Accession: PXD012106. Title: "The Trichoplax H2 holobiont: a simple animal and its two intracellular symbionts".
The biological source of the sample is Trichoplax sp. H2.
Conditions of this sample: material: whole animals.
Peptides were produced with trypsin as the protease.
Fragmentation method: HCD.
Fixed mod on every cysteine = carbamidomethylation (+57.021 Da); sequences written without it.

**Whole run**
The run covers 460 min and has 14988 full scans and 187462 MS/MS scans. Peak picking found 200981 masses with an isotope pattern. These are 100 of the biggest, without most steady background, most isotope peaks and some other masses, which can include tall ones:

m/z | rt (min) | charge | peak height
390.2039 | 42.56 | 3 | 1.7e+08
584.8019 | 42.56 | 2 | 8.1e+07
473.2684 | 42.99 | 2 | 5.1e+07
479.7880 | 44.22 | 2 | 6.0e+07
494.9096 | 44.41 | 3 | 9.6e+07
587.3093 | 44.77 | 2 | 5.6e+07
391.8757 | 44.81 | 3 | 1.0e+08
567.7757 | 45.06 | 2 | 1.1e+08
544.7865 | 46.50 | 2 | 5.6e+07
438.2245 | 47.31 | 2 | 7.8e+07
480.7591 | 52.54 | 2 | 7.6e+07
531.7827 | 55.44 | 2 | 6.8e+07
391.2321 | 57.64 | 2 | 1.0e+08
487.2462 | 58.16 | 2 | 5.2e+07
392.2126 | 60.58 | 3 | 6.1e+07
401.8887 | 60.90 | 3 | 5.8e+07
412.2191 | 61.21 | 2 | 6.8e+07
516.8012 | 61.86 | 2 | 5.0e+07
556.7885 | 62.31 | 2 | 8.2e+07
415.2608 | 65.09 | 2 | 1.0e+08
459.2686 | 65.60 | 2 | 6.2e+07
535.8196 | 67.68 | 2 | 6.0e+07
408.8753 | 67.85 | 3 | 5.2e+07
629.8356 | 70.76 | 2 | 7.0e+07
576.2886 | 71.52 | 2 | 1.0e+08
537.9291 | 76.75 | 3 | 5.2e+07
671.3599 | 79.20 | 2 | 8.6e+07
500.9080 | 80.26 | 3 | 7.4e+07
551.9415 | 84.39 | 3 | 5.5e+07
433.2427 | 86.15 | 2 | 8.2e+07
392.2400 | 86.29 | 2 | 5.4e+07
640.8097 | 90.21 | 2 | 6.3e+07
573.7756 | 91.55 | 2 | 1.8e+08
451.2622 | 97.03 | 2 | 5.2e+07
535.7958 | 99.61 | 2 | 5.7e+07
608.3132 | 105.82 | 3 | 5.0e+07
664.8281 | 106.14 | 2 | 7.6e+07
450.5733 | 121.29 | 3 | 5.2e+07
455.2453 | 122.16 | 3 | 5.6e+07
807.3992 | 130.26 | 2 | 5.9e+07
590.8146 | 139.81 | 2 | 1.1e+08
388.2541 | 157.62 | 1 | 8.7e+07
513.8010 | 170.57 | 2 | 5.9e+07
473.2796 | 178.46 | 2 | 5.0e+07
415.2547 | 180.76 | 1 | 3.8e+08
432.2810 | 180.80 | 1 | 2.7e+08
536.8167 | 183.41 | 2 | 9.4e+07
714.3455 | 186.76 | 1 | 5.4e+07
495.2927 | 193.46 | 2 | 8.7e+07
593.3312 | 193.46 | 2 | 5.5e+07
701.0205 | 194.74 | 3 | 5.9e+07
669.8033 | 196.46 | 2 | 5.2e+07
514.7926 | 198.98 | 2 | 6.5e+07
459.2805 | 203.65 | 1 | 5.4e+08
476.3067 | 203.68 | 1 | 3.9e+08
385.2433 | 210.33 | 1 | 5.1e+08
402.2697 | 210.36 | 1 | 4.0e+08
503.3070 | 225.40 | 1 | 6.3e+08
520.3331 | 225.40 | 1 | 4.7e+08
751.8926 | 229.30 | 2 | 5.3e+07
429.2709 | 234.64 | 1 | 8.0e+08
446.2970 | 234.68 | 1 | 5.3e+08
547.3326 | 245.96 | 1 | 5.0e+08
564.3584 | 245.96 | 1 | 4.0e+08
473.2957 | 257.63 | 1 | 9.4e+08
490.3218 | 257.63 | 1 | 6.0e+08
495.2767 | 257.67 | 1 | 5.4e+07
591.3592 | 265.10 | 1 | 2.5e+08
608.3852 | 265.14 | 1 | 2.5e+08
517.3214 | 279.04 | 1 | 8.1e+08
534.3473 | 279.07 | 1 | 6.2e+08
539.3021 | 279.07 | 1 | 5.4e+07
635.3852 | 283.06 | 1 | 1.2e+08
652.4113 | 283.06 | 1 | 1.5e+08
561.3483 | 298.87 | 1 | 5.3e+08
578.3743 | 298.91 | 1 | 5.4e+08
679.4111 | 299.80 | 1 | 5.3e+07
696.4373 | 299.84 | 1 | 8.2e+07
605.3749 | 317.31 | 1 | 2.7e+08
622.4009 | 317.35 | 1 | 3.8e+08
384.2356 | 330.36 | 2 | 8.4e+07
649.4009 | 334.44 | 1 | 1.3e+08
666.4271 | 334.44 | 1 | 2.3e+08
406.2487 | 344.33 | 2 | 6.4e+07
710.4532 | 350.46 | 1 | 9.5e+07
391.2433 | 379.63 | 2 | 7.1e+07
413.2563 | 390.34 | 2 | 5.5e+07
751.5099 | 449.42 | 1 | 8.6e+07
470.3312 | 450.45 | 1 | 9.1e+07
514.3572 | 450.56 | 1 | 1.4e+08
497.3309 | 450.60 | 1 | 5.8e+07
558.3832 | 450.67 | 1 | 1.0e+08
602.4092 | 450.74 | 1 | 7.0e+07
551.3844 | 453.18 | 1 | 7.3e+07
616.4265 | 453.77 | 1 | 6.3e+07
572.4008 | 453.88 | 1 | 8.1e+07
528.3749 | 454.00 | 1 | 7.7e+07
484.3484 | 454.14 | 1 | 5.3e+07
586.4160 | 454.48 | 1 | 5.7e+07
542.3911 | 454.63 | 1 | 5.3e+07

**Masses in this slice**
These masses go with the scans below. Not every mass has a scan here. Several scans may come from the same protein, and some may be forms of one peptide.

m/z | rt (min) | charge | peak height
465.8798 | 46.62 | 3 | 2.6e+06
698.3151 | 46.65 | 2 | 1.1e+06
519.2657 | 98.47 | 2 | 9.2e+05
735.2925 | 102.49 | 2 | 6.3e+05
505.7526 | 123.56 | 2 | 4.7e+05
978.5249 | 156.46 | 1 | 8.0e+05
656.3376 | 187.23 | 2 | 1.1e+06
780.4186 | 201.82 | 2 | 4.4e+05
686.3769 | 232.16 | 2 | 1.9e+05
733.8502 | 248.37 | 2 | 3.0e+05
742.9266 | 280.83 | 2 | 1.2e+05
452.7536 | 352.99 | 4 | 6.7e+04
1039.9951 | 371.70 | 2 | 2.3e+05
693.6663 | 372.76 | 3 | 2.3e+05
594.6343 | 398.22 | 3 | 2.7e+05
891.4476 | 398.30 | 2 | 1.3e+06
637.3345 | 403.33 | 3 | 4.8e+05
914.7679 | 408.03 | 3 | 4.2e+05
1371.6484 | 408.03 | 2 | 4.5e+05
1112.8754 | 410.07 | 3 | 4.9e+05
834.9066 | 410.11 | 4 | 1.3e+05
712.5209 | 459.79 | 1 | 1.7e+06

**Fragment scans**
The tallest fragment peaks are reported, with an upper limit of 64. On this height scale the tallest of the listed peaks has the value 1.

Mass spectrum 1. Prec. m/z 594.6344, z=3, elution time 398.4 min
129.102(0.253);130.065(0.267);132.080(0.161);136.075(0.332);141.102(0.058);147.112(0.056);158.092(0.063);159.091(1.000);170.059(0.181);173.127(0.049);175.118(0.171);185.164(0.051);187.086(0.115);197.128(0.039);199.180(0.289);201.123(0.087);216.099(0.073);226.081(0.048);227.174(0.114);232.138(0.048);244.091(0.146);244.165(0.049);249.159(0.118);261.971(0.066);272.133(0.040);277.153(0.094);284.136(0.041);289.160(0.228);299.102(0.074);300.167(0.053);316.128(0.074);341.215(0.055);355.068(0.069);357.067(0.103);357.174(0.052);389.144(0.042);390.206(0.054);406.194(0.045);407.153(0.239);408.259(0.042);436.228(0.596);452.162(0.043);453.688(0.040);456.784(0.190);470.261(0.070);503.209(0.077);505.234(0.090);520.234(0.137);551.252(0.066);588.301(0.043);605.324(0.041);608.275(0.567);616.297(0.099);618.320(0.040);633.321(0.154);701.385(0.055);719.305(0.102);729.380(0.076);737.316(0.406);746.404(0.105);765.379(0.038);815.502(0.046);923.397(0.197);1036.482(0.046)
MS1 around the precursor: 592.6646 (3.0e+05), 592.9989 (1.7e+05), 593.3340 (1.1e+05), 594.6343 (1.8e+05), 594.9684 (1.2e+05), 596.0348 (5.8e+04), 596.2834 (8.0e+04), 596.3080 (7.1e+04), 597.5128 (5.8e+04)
Peptide call: LINEYLLWEGDFGGR [almost certain]
From: Elongation factor 1-gamma (TRIADDRAFT_63207, B3RJK0, Trichoplax adhaerens)
Annotation: immonium Y 136.075 | y1-NH3 158.092 | immonium W 159.091 | y1 175.118 | a2 199.180 | NE-CO internal 216.099 | NE-H2O internal 226.081 | b2 227.174 | y2 232.138 | NE internal 244.091 | YL-CO internal 249.159 | y3-NH3 272.133 | YL internal 277.153 | y3 289.160 | LW internal 300.167 | WE internal 316.128 | b3 341.215 | INE internal 357.174 | NEY-H2O internal 389.144 | EYL internal 406.194 | NEY internal 407.153 | y4 436.228 | y8-NH3 2+ 453.688 | b4 470.261 | INEY internal 520.234 | y5 551.252 | a5 605.324 | y6 608.275 | b5-NH3 616.297 | b5 633.321 | y7-H2O 719.305 | b6-NH3 729.380 | y7 737.316 | b6 746.404 | y8 923.397 | y9 1036.482

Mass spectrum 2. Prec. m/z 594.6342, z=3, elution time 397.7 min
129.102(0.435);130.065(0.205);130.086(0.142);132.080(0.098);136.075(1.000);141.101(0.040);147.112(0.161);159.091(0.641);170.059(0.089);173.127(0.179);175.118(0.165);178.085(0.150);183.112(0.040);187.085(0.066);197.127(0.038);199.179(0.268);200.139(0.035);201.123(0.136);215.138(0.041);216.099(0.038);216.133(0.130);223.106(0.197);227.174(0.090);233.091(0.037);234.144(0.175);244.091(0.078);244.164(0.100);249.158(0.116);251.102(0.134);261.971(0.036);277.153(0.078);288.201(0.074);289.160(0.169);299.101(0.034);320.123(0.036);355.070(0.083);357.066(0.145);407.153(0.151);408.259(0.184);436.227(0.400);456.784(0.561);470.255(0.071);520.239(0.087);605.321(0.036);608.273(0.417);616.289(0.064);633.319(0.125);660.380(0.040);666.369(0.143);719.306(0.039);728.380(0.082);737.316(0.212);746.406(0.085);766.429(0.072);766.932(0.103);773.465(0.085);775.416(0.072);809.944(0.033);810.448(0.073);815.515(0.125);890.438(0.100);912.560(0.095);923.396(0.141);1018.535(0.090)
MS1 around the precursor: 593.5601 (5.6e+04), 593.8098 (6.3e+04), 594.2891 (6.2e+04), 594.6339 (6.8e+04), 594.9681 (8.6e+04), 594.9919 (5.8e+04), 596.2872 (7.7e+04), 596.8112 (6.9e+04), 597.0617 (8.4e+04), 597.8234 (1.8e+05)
The same precursor as scan 1. Recurring here: scan 1's b5, b6, y1, y3, y4, y6, y7 and y8.
Peptide call: LINEYLLWEGDFGGR [almost certain]
From: Elongation factor 1-gamma (TRIADDRAFT_63207, B3RJK0, Trichoplax adhaerens)
Annotation: immonium Y 136.075 | immonium W 159.091 | y1 175.118 | a2 199.179 | b2 227.174 | NE internal 244.091 | YL-CO internal 249.158 | YL internal 277.153 | y3 289.160 | GDF internal 320.123 | NEY internal 407.153 | y4 436.227 | b4 470.255 | INEY internal 520.239 | a5 605.321 | y6 608.273 | b5-NH3 616.289 | b5 633.319 | y7-H2O 719.306 | y7 737.316 | b6 746.406 | y8 923.396

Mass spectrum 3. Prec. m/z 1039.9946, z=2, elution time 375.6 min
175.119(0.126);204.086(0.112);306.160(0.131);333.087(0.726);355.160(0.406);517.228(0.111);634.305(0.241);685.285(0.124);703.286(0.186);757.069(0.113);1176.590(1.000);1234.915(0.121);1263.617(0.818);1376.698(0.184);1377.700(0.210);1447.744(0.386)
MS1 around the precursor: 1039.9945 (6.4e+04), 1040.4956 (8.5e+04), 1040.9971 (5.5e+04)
Peptide call: DGCIWALSPGFQLSGDEVK [highly likely]
From: Profilin (TRIADDRAFT_51402, B3RIX2, Trichoplax adhaerens)
Annotation: b3 333.087 | y6 634.305 | b6-H2O 685.285 | b6 703.286 | y11 1176.590 | y12 1263.617 | y13 1376.698 | y13 M+1 1377.700 | y14 1447.744

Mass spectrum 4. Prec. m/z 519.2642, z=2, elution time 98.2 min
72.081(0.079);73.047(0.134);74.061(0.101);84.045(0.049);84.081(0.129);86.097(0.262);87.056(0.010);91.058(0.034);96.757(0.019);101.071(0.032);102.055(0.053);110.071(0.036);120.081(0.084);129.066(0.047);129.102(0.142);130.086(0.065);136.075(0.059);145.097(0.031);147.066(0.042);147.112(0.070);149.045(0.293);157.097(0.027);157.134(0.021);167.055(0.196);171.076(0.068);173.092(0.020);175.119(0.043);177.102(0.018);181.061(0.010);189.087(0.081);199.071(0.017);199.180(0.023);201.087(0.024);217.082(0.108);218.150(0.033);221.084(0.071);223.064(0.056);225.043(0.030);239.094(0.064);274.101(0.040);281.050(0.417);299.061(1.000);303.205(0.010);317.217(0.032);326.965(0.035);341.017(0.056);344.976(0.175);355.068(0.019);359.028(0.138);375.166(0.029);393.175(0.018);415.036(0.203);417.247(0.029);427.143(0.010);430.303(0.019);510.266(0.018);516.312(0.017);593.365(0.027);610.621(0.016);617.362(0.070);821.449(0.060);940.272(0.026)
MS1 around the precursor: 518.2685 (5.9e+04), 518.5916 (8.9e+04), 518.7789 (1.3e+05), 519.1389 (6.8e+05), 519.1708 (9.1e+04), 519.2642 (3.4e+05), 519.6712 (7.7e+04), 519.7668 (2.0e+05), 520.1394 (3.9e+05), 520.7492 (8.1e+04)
Peptide call: TDGFTVNGVK [highly likely]
From: Profilin (TRIADDRAFT_51402, B3RIX2, Trichoplax adhaerens)
Annotation: immonium V 72.081 | a1 74.061 | immonium K-NH3 84.081 | immonium N 87.056 | immonium F 120.081 | y1-H2O 129.102 | y1-NH3 130.086 | y1 147.112 | a2 189.087 | b2-H2O 199.071 | b2 217.082 | b3 274.101 | y3 303.205 | y4 417.247 | parent-H2O 2+ 510.266 | y5 516.312 | y6 617.362 | y8 821.449

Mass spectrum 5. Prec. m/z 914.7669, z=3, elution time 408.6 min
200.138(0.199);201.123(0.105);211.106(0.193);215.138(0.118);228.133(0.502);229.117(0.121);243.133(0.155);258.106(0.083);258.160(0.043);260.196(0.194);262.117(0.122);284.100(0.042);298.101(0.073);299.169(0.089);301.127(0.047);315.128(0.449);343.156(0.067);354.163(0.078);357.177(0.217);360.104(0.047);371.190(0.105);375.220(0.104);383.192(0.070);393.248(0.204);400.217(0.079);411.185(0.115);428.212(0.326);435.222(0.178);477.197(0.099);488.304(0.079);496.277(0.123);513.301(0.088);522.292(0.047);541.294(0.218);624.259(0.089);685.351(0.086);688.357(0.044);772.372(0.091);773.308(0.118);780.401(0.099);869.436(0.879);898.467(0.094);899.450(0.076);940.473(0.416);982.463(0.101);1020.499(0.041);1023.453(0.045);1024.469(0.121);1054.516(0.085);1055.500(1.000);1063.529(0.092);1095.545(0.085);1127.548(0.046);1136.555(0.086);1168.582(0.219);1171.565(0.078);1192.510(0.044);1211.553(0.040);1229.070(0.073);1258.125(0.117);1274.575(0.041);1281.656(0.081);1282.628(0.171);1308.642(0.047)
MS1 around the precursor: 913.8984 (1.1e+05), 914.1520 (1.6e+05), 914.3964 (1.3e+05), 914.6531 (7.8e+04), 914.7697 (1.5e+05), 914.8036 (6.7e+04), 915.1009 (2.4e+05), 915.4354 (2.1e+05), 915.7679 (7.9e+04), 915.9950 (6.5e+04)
Peptide call: GQELIFNLDEDWNIDAPSYEFVK [almost certain]
From: Elongation factor 1-gamma (TRIADDRAFT_63207, B3RJK0, Trichoplax adhaerens)
Annotation: NL-CO internal 200.138 | LD-CO internal 201.123 | EL-CO internal 215.138 | NL internal 228.133 | LD internal 229.117 | EL internal 243.133 | QE internal 258.106 | FN internal 262.117 | b3-NH3 298.101 | WN internal 301.127 | b3 315.128 | DED internal 360.104 | QEL internal 371.190 | y3 393.248 | a4 400.217 | b4-NH3 411.185 | b4 428.212 | y7 2+ 435.222 | PSYE internal 477.197 | a5 513.301 | y4 522.292 | b5 541.294 | PSYEF internal 624.259 | y5 685.351 | b6 688.357 | y7 869.436 | b8-NH3 898.467 | y8 940.473 | y9 1055.500 | y10 1168.582 | b11 1274.575 | y11 1282.628

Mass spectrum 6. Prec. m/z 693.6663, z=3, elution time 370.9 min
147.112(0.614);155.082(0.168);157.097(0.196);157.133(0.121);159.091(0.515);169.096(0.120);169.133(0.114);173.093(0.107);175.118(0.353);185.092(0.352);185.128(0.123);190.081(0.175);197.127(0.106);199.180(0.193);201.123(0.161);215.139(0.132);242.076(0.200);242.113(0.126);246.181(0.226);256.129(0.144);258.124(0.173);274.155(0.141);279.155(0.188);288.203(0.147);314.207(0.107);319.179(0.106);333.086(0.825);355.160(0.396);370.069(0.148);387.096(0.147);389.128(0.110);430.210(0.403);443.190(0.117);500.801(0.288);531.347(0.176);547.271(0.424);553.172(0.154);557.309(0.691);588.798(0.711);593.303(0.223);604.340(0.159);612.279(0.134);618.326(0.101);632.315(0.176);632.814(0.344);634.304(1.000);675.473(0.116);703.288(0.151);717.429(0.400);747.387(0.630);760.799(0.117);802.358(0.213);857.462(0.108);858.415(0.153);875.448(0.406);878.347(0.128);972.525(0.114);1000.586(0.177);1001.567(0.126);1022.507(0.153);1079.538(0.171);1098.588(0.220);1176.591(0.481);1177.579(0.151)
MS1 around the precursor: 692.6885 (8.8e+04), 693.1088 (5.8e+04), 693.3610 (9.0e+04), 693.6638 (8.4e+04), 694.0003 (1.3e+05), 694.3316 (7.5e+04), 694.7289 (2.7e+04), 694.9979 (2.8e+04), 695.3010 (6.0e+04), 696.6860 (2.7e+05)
Same neutral mass as scan 3, at another charge, but 5 min earlier. Recurring here: that scan's b3, b6, y6 and y11.
Peptide call: DGCIWALSPGFQLSGDEVK [almost certain]
From: Profilin (TRIADDRAFT_51402, B3RIX2, Trichoplax adhaerens)
Annotation: y1 147.112 | PG internal 155.082 | SP-CO internal 157.097 | AL-CO internal 157.133 | immonium W 159.091 | SP internal 185.092 | AL internal 185.128 | LS internal 201.123 | SPG internal 242.113 | y2 246.181 | WA internal 258.124 | b3 333.086 | SGDE internal 389.128 | PGFQ internal 430.210 | y5 547.271 | y11 2+ 588.798 | y12 2+ 632.315 | y6 634.304 | b6 703.288 | y7 747.387 | y8-NH3 858.415 | y8 875.448 | y9 1022.507 | y10 1079.538 | y11 1176.591

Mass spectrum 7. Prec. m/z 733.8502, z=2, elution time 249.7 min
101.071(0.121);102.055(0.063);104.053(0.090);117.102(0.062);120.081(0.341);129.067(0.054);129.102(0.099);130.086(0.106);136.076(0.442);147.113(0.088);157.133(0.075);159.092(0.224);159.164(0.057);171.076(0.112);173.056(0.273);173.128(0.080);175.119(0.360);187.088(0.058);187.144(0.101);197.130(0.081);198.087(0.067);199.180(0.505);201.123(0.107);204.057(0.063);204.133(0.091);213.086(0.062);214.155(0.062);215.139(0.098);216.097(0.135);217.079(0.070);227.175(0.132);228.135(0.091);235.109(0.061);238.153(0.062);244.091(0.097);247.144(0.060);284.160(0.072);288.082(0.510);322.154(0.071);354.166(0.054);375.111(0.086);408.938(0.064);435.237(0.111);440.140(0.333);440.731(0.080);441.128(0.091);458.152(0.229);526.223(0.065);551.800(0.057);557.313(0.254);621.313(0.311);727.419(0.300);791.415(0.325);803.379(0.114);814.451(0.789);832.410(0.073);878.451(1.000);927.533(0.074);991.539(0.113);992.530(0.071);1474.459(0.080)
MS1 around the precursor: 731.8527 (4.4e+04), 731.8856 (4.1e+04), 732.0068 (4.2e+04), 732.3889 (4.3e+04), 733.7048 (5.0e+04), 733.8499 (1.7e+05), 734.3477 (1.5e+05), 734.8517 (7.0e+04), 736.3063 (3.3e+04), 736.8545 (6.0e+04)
Peptide call: DGDSTISGIWIM(ox)R [almost certain]
From: Elongation factor 1-gamma (TRIADDRAFT_63207, B3RJK0, Trichoplax adhaerens)
Annotation: immonium M 104.053 | immonium W 159.092 | b2 173.056 | y1 175.119 | b3 288.082 | y2 322.154 | b4 375.111 | y3 435.237 | b5-H2O 458.152 | y4 621.313 | y6-CH4SO 727.419 | y6 791.415 | y7-CH4SO 814.451 | y7 878.451 | y8-CH4SO 927.533 | y8 991.539

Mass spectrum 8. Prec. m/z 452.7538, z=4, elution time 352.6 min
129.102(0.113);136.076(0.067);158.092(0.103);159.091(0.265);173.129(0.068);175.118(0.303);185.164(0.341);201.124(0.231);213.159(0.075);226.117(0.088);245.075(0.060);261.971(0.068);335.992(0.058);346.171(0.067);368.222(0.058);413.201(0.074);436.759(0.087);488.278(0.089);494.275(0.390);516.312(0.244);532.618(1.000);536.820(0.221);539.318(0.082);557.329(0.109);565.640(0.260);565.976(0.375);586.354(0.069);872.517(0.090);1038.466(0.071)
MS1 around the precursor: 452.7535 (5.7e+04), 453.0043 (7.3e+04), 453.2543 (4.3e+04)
Peptide call: KNISSLKTDGFTVNGVK [about even]
From: Profilin (TRIADDRAFT_51402, B3RIX2, Trichoplax adhaerens), if the peptide is right
Annotation: y1-H2O 129.102 | b2-NH3 226.117 | b8 2+ 436.759 | b9 2+ 494.275 | y5 516.312 | b8 872.517

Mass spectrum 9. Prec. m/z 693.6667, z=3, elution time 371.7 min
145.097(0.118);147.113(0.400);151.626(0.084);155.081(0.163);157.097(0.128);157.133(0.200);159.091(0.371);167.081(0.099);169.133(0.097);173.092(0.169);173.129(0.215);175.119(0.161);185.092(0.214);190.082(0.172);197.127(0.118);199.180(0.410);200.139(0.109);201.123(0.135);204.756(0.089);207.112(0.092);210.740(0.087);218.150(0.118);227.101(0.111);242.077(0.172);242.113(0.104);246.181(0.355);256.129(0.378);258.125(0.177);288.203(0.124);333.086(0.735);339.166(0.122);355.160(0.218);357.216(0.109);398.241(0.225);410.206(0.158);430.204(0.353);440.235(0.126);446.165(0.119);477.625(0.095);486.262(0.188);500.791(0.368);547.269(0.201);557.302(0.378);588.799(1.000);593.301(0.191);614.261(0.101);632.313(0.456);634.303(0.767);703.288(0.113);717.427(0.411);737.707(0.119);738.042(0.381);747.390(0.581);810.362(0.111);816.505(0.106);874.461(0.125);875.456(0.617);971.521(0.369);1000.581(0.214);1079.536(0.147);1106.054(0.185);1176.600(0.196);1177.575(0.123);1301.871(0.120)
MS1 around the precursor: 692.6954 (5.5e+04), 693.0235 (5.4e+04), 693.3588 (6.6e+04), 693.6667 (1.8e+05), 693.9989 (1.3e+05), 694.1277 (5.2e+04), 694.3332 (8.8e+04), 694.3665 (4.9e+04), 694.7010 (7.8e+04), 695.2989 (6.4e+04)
Same precursor as scan 6. The peaks in common include that scan's y5, y6, y7, y8, y10, y11, y11 2+ and y12 2+.
Peptide call: DGCIWALSPGFQLSGDEVK [almost certain]
From: Profilin (TRIADDRAFT_51402, B3RIX2, Trichoplax adhaerens)
Annotation: y1 147.113 | PG internal 155.081 | SP-CO internal 157.097 | immonium W 159.091 | SP-H2O internal 167.081 | LS-CO internal 173.129 | SP internal 185.092 | LS internal 201.123 | SPG internal 242.113 | y2 246.181 | WA internal 258.125 | b3 333.086 | y3-H2O 357.216 | y5 547.269 | y11 2+ 588.799 | y12 2+ 632.313 | y6 634.303 | b6 703.288 | y7 747.390 | y8 875.456 | y10 1079.536 | y11 1176.600

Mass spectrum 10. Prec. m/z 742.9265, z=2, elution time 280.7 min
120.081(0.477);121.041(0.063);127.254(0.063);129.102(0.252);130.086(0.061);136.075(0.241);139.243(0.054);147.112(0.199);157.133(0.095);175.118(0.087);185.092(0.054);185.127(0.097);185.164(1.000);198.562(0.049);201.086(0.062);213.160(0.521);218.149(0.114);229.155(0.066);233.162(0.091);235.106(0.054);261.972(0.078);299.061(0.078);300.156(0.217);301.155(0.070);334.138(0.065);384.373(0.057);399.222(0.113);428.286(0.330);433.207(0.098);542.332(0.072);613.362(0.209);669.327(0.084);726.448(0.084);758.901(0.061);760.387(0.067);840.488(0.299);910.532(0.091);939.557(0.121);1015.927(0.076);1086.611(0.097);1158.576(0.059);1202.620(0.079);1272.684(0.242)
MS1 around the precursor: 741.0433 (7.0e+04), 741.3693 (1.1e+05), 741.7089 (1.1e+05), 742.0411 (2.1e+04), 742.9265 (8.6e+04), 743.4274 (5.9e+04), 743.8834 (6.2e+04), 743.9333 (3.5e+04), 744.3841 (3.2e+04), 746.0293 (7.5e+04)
Peptide call: VIADFVNLANPIAK [almost certain]
From: non-specific serine/threonine protein kinase (TRIADDRAFT_33180, B3SCB2, Trichoplax adhaerens)
Annotation: immonium F 120.081 | y1-H2O 129.102 | y1-NH3 130.086 | y1 147.112 | IA-CO internal 157.133 | IA internal 185.127 | a2 185.164 | b2 213.160 | y2 218.149 | IAD internal 300.156 | ADF internal 334.138 | b4 399.222 | y4 428.286 | ADFV internal 433.207 | y5 542.332 | y6 613.362 | y7 726.448 | y8 840.488 | y9 939.557 | y10 1086.611 | y12 1272.684

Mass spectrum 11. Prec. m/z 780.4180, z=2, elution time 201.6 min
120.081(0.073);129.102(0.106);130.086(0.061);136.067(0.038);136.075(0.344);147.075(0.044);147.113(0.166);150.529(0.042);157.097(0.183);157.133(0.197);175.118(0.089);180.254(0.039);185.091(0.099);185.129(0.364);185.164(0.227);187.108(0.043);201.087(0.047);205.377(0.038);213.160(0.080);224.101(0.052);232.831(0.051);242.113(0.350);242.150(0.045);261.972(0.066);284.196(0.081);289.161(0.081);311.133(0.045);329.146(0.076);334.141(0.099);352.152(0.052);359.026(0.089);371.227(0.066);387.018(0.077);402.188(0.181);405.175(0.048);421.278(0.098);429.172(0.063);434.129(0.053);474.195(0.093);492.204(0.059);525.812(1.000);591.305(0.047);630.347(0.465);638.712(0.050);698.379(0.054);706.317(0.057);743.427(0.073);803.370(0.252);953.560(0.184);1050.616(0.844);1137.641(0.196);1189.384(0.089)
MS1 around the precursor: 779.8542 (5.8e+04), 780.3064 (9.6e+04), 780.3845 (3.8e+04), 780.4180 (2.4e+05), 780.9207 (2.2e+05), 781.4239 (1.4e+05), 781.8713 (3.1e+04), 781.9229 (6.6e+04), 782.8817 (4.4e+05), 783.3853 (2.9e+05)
Peptide call: ASTYSPPILPVDTAK [highly likely]
From: Sodium channel and clathrin linker 1 (TRIADDRAFT_56156, B3RXC0, Trichoplax adhaerens)
Annotation: y1-H2O 129.102 | y1-NH3 130.086 | immonium Y 136.075 | y1 147.113 | SP-CO internal 157.097 | SP internal 185.091 | b3-H2O 242.113 | STY-H2O internal 334.141 | STY internal 352.152 | b4-H2O 405.175 | PPIL internal 421.278 | b5-H2O 492.204 | y10 2+ 525.812 | y6 630.347 | y7 743.427 | y9 953.560 | y10 1050.616 | y11 1137.641

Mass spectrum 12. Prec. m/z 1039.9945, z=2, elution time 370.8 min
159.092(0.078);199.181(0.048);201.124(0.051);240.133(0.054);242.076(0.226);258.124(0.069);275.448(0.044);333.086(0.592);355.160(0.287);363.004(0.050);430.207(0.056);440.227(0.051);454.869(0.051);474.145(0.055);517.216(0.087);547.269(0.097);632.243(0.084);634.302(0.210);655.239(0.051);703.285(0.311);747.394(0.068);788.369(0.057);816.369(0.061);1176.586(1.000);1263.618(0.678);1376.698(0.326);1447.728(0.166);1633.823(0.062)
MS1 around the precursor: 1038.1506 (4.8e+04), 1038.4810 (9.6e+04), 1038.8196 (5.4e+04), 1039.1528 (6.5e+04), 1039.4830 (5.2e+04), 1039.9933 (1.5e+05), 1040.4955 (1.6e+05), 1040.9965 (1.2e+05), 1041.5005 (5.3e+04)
Same precursor as scan 3, but 5 min earlier. Shared peaks include that scan's b3, b6, y6, y11, y12, y13 and y14.
Peptide call: DGCIWALSPGFQLSGDEVK [almost certain]
From: Profilin (TRIADDRAFT_51402, B3RIX2, Trichoplax adhaerens)
Annotation: immonium W 159.092 | LS internal 201.124 | WA internal 258.124 | b3 333.086 | PGFQ internal 430.207 | y5 547.269 | b5 632.243 | y6 634.302 | b6 703.285 | y7 747.394 | a7 788.369 | b7 816.369 | y11 1176.586 | y12 1263.618 | y13 1376.698 | y14 1447.728 | y15 1633.823

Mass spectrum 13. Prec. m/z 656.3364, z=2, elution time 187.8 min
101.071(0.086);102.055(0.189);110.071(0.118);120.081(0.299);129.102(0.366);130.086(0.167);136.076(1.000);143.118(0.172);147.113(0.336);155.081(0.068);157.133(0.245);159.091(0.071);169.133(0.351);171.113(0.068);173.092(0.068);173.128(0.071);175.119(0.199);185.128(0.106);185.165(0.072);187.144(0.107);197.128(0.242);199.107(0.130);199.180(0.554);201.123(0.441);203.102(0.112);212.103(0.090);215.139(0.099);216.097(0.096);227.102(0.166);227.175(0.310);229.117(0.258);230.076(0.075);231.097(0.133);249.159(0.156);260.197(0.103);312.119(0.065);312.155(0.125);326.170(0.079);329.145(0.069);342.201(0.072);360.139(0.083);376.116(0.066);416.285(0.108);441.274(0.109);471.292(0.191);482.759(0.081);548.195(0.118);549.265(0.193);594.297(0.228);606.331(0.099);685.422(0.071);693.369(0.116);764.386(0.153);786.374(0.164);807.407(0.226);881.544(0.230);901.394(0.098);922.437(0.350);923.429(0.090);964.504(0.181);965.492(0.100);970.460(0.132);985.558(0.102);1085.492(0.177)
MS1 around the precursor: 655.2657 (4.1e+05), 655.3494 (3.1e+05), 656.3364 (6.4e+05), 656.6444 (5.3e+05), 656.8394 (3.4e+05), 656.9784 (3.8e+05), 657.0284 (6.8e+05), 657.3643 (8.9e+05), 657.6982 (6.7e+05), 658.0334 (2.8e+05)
Peptide call: DILYCTLNTAK [highly likely]
From: PDZ domain-containing protein (TRIADDRAFT_28602, B3S3U7, Trichoplax adhaerens)
Annotation: y1-H2O 129.102 | y1-NH3 130.086 | immonium Y 136.076 | y1 147.113 | a2 201.123 | b2 229.117 | b3 342.201 | y7 807.407 | y8 970.460

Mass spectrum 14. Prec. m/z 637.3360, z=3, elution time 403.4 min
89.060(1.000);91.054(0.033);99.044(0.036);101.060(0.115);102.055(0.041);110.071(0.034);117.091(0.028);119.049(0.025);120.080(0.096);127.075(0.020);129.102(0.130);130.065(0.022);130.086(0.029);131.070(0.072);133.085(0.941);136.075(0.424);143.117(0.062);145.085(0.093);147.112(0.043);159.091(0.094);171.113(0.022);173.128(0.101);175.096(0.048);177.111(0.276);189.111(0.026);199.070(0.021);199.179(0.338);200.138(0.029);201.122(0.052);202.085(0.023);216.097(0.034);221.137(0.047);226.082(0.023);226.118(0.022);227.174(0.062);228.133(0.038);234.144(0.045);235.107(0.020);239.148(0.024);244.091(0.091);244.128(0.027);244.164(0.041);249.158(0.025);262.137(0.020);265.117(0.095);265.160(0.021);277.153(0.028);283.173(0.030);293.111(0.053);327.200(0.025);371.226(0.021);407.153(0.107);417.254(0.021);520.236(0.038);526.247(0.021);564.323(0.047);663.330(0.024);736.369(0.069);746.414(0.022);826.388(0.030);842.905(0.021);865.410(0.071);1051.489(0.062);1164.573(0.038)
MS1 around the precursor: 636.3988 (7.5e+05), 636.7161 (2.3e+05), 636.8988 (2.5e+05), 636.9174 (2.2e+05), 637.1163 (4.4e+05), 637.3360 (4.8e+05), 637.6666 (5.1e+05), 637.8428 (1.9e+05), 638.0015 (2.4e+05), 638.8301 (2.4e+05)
Compared with scan 1, the neutral mass is about 128.10 Da heavier. Shared peaks include that scan's b2. Moved by the same mass: scan 1's y3 to 417.254 (y4 here), y4 to 564.323 (y5 here), y6 to 736.369 (y7 here), y7 to 865.410 (y8 here), y8 to 1051.489 (y9 here).
Peptide call: LINEYLLWEGDFGGRK [highly likely]
From: Elongation factor 1-gamma (TRIADDRAFT_63207, B3RJK0, Trichoplax adhaerens)
Annotation: immonium E 102.055 | immonium F 120.080 | y1-H2O 129.102 | y1-NH3 130.086 | immonium Y 136.075 | y1 147.112 | immonium W 159.091 | a2 199.179 | b2 227.174 | NEY internal 407.153 | y4 417.254 | INEY internal 520.236 | y9 2+ 526.247 | y5 564.323 | y7 736.369 | y8 865.410 | y9 1051.489 | y10 1164.573

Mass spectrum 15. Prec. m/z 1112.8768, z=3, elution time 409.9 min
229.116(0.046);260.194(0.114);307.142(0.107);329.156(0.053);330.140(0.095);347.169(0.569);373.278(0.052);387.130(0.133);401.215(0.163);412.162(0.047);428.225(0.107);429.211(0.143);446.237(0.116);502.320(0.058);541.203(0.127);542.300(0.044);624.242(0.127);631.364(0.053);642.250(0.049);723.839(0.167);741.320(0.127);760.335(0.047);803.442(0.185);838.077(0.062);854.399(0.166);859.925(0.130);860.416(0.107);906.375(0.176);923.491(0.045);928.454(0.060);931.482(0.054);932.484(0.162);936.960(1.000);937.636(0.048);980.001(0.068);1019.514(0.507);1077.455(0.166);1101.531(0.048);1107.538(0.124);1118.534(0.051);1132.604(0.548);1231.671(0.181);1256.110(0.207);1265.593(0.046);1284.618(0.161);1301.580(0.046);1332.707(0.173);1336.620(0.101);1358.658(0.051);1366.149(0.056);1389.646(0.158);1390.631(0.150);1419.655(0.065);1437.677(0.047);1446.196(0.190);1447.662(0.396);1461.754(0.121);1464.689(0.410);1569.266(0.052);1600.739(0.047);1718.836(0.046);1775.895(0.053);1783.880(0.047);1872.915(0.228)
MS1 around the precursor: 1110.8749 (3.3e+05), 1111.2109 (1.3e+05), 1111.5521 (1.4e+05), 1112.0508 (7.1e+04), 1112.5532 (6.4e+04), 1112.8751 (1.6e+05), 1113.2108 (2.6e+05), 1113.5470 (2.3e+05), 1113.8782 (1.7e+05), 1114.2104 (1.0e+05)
Peptide call: QAFVLGTYTHSMQPGPCETVISETAEELIK [almost certain]
From: Profilin (TRIADDRAFT_51402, B3RIX2, Trichoplax adhaerens)
Annotation: y2 260.194 | b3-H2O 329.156 | b3-NH3 330.140 | b3 347.169 | y3 373.278 | PCE internal 387.130 | PGPC internal 412.162 | b4-H2O 428.225 | b4-NH3 429.211 | b4 446.237 | y4 502.320 | PGPCE internal 541.203 | b5-NH3 542.300 | y5 631.364 | PGPCET internal 642.250 | b13-H2O 2+ 723.839 | y7 803.442 | y15 2+ 859.925 | y17-NH3 2+ 928.454 | y8 932.484 | y17 2+ 936.960 | y9 1019.514 | b10-NH3 1101.531 | y10 1132.604 | y11 1231.671 | y23-H2O 2+ 1301.580 | y12 1332.707 | b12 1336.620 | y25 2+ 1389.646 | y26-NH3 2+ 1437.677 | y26 2+ 1446.196 | b13-NH3 1447.662 | y13 1461.754 | b13 1464.689 | y28 2+ 1569.266 | b15-H2O 1600.739 | y15 1718.836 | y17 1872.915

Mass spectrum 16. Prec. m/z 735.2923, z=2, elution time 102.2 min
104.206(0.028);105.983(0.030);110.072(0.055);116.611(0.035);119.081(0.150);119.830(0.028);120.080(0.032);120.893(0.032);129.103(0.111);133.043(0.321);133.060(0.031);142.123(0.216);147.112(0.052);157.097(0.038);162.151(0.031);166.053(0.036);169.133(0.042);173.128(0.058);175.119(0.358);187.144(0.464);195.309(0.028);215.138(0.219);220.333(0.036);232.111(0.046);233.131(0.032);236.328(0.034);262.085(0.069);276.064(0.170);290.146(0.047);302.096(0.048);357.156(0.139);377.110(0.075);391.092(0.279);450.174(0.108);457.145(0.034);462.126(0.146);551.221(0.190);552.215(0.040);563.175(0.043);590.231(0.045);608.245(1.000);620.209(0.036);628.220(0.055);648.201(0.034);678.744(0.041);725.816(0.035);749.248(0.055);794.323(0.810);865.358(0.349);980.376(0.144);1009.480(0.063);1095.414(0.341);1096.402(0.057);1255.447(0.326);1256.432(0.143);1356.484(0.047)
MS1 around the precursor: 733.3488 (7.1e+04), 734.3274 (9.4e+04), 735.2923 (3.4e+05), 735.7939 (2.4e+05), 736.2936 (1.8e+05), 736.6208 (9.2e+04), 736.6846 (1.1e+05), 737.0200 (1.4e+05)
Peptide call: ITCDDAWGTCDR [almost certain]
From: Phospholipase A2 (TRIADDRAFT_63140, B3S7T4, Trichoplax adhaerens)
Annotation: immonium C(cam) 133.043 | y1 175.119 | a2 187.144 | b2 215.138 | TC internal 262.085 | CD internal 276.064 | y2 290.146 | DDA internal 302.096 | b3-H2O 357.156 | TCD internal 377.110 | CDD internal 391.092 | y3 450.174 | CDDA internal 462.126 | y4 551.221 | y5-H2O 590.231 | y5 608.245 | y10 2+ 628.220 | y11 2+ 678.744 | y6 794.323 | y7 865.358 | y8 980.376 | y9 1095.414 | y10 1255.447 | y11 1356.484

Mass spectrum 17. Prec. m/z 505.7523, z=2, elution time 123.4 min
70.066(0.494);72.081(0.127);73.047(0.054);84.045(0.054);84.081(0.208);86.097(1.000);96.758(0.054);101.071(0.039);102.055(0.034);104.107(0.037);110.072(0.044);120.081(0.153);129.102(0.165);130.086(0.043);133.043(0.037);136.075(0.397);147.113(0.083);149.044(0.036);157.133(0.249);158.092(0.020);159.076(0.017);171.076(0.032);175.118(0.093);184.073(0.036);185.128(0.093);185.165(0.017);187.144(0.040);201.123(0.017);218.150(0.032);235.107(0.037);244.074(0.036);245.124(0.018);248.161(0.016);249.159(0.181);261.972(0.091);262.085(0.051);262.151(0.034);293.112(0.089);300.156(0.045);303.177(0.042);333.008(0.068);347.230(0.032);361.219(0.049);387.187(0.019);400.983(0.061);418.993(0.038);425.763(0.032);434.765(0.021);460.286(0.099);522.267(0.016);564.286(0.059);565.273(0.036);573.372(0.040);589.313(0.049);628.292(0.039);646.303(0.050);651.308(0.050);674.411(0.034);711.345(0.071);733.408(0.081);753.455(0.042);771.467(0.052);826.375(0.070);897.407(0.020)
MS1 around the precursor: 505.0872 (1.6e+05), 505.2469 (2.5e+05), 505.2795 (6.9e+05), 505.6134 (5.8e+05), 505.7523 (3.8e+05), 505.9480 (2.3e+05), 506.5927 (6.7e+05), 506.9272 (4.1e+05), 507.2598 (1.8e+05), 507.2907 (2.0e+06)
Peptide call: LADFGSCIK [almost certain]
From: non-specific serine/threonine protein kinase (TRIADDRAFT_33180, B3SCB2, Trichoplax adhaerens)
Annotation: immonium K-NH3 84.081 | immonium L/I 86.097 | immonium F 120.081 | y1-H2O 129.102 | y1-NH3 130.086 | immonium C(cam) 133.043 | y1 147.113 | a2 157.133 | b2 185.128 | b3 300.156 | y5 564.286 | y6 711.345 | y7 826.375 | y8 897.407

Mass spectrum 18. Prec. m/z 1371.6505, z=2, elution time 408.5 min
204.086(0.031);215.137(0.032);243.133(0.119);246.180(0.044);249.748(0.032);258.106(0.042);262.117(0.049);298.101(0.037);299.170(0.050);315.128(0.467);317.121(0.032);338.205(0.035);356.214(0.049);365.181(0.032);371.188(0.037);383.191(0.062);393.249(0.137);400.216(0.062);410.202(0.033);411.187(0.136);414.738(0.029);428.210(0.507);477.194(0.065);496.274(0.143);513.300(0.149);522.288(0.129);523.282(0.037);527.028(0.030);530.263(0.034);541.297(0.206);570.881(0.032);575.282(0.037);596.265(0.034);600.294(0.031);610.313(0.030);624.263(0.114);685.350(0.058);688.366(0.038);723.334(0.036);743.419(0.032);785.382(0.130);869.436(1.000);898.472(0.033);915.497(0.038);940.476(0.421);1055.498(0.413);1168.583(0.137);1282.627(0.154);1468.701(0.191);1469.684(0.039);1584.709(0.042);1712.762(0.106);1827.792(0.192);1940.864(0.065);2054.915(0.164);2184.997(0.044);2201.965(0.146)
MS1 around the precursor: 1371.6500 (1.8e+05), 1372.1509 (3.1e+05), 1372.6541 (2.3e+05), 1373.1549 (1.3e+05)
Same neutral mass as scan 5, at another charge and at about the same time. The peaks in common include that scan's y3, y4, y5, y7, y8, y9, y10 and y11.
Peptide call: GQELIFNLDEDWNIDAPSYEFVK [almost certain]
From: Elongation factor 1-gamma (TRIADDRAFT_63207, B3RJK0, Trichoplax adhaerens)
Annotation: EL-CO internal 215.137 | EL internal 243.133 | y2 246.180 | QE internal 258.106 | FN internal 262.117 | b3-NH3 298.101 | b3 315.128 | ELI-H2O internal 338.205 | ELI internal 356.214 | QEL internal 371.188 | y3 393.249 | a4 400.216 | b4-H2O 410.202 | b4-NH3 411.187 | b4 428.210 | PSYE internal 477.194 | a5 513.300 | y4 522.288 | b5-H2O 523.282 | b5 541.297 | PSYEF internal 624.263 | y5 685.350 | b6 688.366 | PSYEFV internal 723.334 | b7-NH3 785.382 | y7 869.436 | b8-NH3 898.472 | b8 915.497 | y8 940.476 | y9 1055.498 | y10 1168.583 | y11 1282.627 | y12 1468.701 | y14 1712.762 | y15 1827.792 | y16 1940.864 | y17 2054.915 | y18 2201.965

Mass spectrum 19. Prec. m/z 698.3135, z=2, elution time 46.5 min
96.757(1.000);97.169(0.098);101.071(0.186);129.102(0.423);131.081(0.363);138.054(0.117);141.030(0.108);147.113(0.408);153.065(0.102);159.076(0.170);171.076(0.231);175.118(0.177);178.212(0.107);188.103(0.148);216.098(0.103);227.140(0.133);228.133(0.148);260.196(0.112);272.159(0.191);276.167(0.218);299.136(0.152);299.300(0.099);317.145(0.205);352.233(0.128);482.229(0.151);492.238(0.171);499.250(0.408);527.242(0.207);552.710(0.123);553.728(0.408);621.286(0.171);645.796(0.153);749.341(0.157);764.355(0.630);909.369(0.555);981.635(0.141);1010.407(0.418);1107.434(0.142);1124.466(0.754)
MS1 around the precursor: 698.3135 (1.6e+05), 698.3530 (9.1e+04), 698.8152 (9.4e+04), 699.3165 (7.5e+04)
Peptide call: SAINTCQESETR [almost certain]
From: G domain-containing protein (TRIADDRAFT_57167, B3S0T9, Trichoplax adhaerens)
Annotation: immonium Q 101.071 | a2 131.081 | b2 159.076 | y1 175.118 | NT-CO internal 188.103 | NT internal 216.098 | IN internal 228.133 | b3 272.159 | y2 276.167 | y4 492.238 | y9-H2O 2+ 553.728 | y5 621.286 | y11-H2O 2+ 645.796 | y6 749.341 | y7 909.369 | y8 1010.407 | y9-NH3 1107.434 | y9 1124.466

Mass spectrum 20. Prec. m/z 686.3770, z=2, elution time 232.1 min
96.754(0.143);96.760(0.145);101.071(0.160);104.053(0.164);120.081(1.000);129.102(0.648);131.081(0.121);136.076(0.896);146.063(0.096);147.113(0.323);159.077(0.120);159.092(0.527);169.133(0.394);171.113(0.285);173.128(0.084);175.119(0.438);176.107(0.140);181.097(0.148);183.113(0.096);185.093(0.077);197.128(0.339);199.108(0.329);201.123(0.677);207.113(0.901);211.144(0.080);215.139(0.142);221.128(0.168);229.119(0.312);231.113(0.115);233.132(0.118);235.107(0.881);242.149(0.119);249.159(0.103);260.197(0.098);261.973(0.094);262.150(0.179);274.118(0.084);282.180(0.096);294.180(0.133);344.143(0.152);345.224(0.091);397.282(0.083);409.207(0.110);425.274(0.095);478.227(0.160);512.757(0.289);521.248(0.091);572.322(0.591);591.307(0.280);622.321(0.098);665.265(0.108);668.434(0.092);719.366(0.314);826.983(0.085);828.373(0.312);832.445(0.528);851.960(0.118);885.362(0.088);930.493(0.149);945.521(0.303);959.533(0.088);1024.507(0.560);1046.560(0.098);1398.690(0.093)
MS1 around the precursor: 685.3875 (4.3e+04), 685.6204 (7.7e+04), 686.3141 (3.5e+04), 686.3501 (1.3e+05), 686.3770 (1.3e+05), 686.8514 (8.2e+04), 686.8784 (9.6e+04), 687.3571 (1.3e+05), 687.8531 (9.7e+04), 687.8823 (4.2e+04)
Peptide call: LDPTLLQLSTDR [almost certain]
From: Sodium channel and clathrin linker 1 (TRIADDRAFT_56156, B3RXC0, Trichoplax adhaerens)
Annotation: immonium Q 101.071 | y1 175.119 | a2 201.123 | b2 229.119 | b4-H2O 409.207 | PTLL internal 425.274 | y4 478.227 | y10 2+ 572.322 | y5 591.307 | y6 719.366 | y7 832.445 | y8 945.521

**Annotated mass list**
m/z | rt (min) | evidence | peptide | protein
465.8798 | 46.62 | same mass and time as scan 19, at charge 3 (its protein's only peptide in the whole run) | SAINTCQESETR | G domain-containing protein (B3S0T9) (rests on one peptide)
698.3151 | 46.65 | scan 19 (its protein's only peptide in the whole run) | SAINTCQESETR | G domain-containing protein (B3S0T9) (rests on one peptide)
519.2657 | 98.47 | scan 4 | TDGFTVNGVK | Profilin (B3RIX2)
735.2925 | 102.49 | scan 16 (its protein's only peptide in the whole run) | ITCDDAWGTCDR | Phospholipase A2 (B3S7T4) (rests on one peptide)
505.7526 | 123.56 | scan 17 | LADFGSCIK | non-specific serine/threonine protein kinase (B3SCB2)
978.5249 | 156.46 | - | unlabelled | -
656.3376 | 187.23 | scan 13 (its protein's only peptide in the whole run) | DILYCTLNTAK | PDZ domain-containing protein (B3S3U7) (rests on one peptide)
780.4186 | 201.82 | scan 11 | ASTYSPPILPVDTAK | Sodium channel and clathrin linker 1 (B3RXC0)
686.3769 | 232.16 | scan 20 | LDPTLLQLSTDR | Sodium channel and clathrin linker 1 (B3RXC0)
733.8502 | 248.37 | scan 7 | DGDSTISGIWIM(ox)R | Elongation factor 1-gamma (B3RJK0)
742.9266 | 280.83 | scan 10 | VIADFVNLANPIAK | non-specific serine/threonine protein kinase (B3SCB2)
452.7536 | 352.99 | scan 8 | KNISSLKTDGFTVNGVK (uncertain) | Profilin (B3RIX2), if the peptide is right
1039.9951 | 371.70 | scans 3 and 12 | DGCIWALSPGFQLSGDEVK | Profilin (B3RIX2)
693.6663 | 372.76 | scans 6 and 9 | DGCIWALSPGFQLSGDEVK | Profilin (B3RIX2)
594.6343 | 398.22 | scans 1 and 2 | LINEYLLWEGDFGGR | Elongation factor 1-gamma (B3RJK0)
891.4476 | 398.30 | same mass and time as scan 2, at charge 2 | LINEYLLWEGDFGGR | Elongation factor 1-gamma (B3RJK0)
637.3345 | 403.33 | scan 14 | LINEYLLWEGDFGGRK | Elongation factor 1-gamma (B3RJK0)
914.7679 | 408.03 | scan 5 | GQELIFNLDEDWNIDAPSYEFVK | Elongation factor 1-gamma (B3RJK0)
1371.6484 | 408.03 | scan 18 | GQELIFNLDEDWNIDAPSYEFVK | Elongation factor 1-gamma (B3RJK0)
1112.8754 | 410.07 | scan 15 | QAFVLGTYTHSMQPGPCETVISETAEELIK | Profilin (B3RIX2)
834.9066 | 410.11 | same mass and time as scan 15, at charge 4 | QAFVLGTYTHSMQPGPCETVISETAEELIK | Profilin (B3RIX2)
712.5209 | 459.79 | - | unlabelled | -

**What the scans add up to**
- Scans 1, 2, 5, 7, 14 and 18: 4 peptides of Elongation factor 1-gamma (TRIADDRAFT_63207, B3RJK0, Trichoplax adhaerens). These scans cover residues 377-412 and 423-438 of its 446 residues.
- Scans 3, 4, 6, 9, 12 and 15: 3 peptides of Profilin (TRIADDRAFT_51402, B3RIX2, Trichoplax adhaerens). These scans cover residues 25-43, 57-66 and 96-125 of its 128 residues. Scan 8 may belong here too.
- Scans 10 and 17: 2 peptides of non-specific serine/threonine protein kinase (TRIADDRAFT_33180, B3SCB2, Trichoplax adhaerens). These scans cover residues 55-68 and 220-228 of its 421 residues.
- Scans 11 and 20: 2 peptides of Sodium channel and clathrin linker 1 (TRIADDRAFT_56156, B3RXC0, Trichoplax adhaerens). These scans cover residues 41-52 and 113-127 of its 746 residues.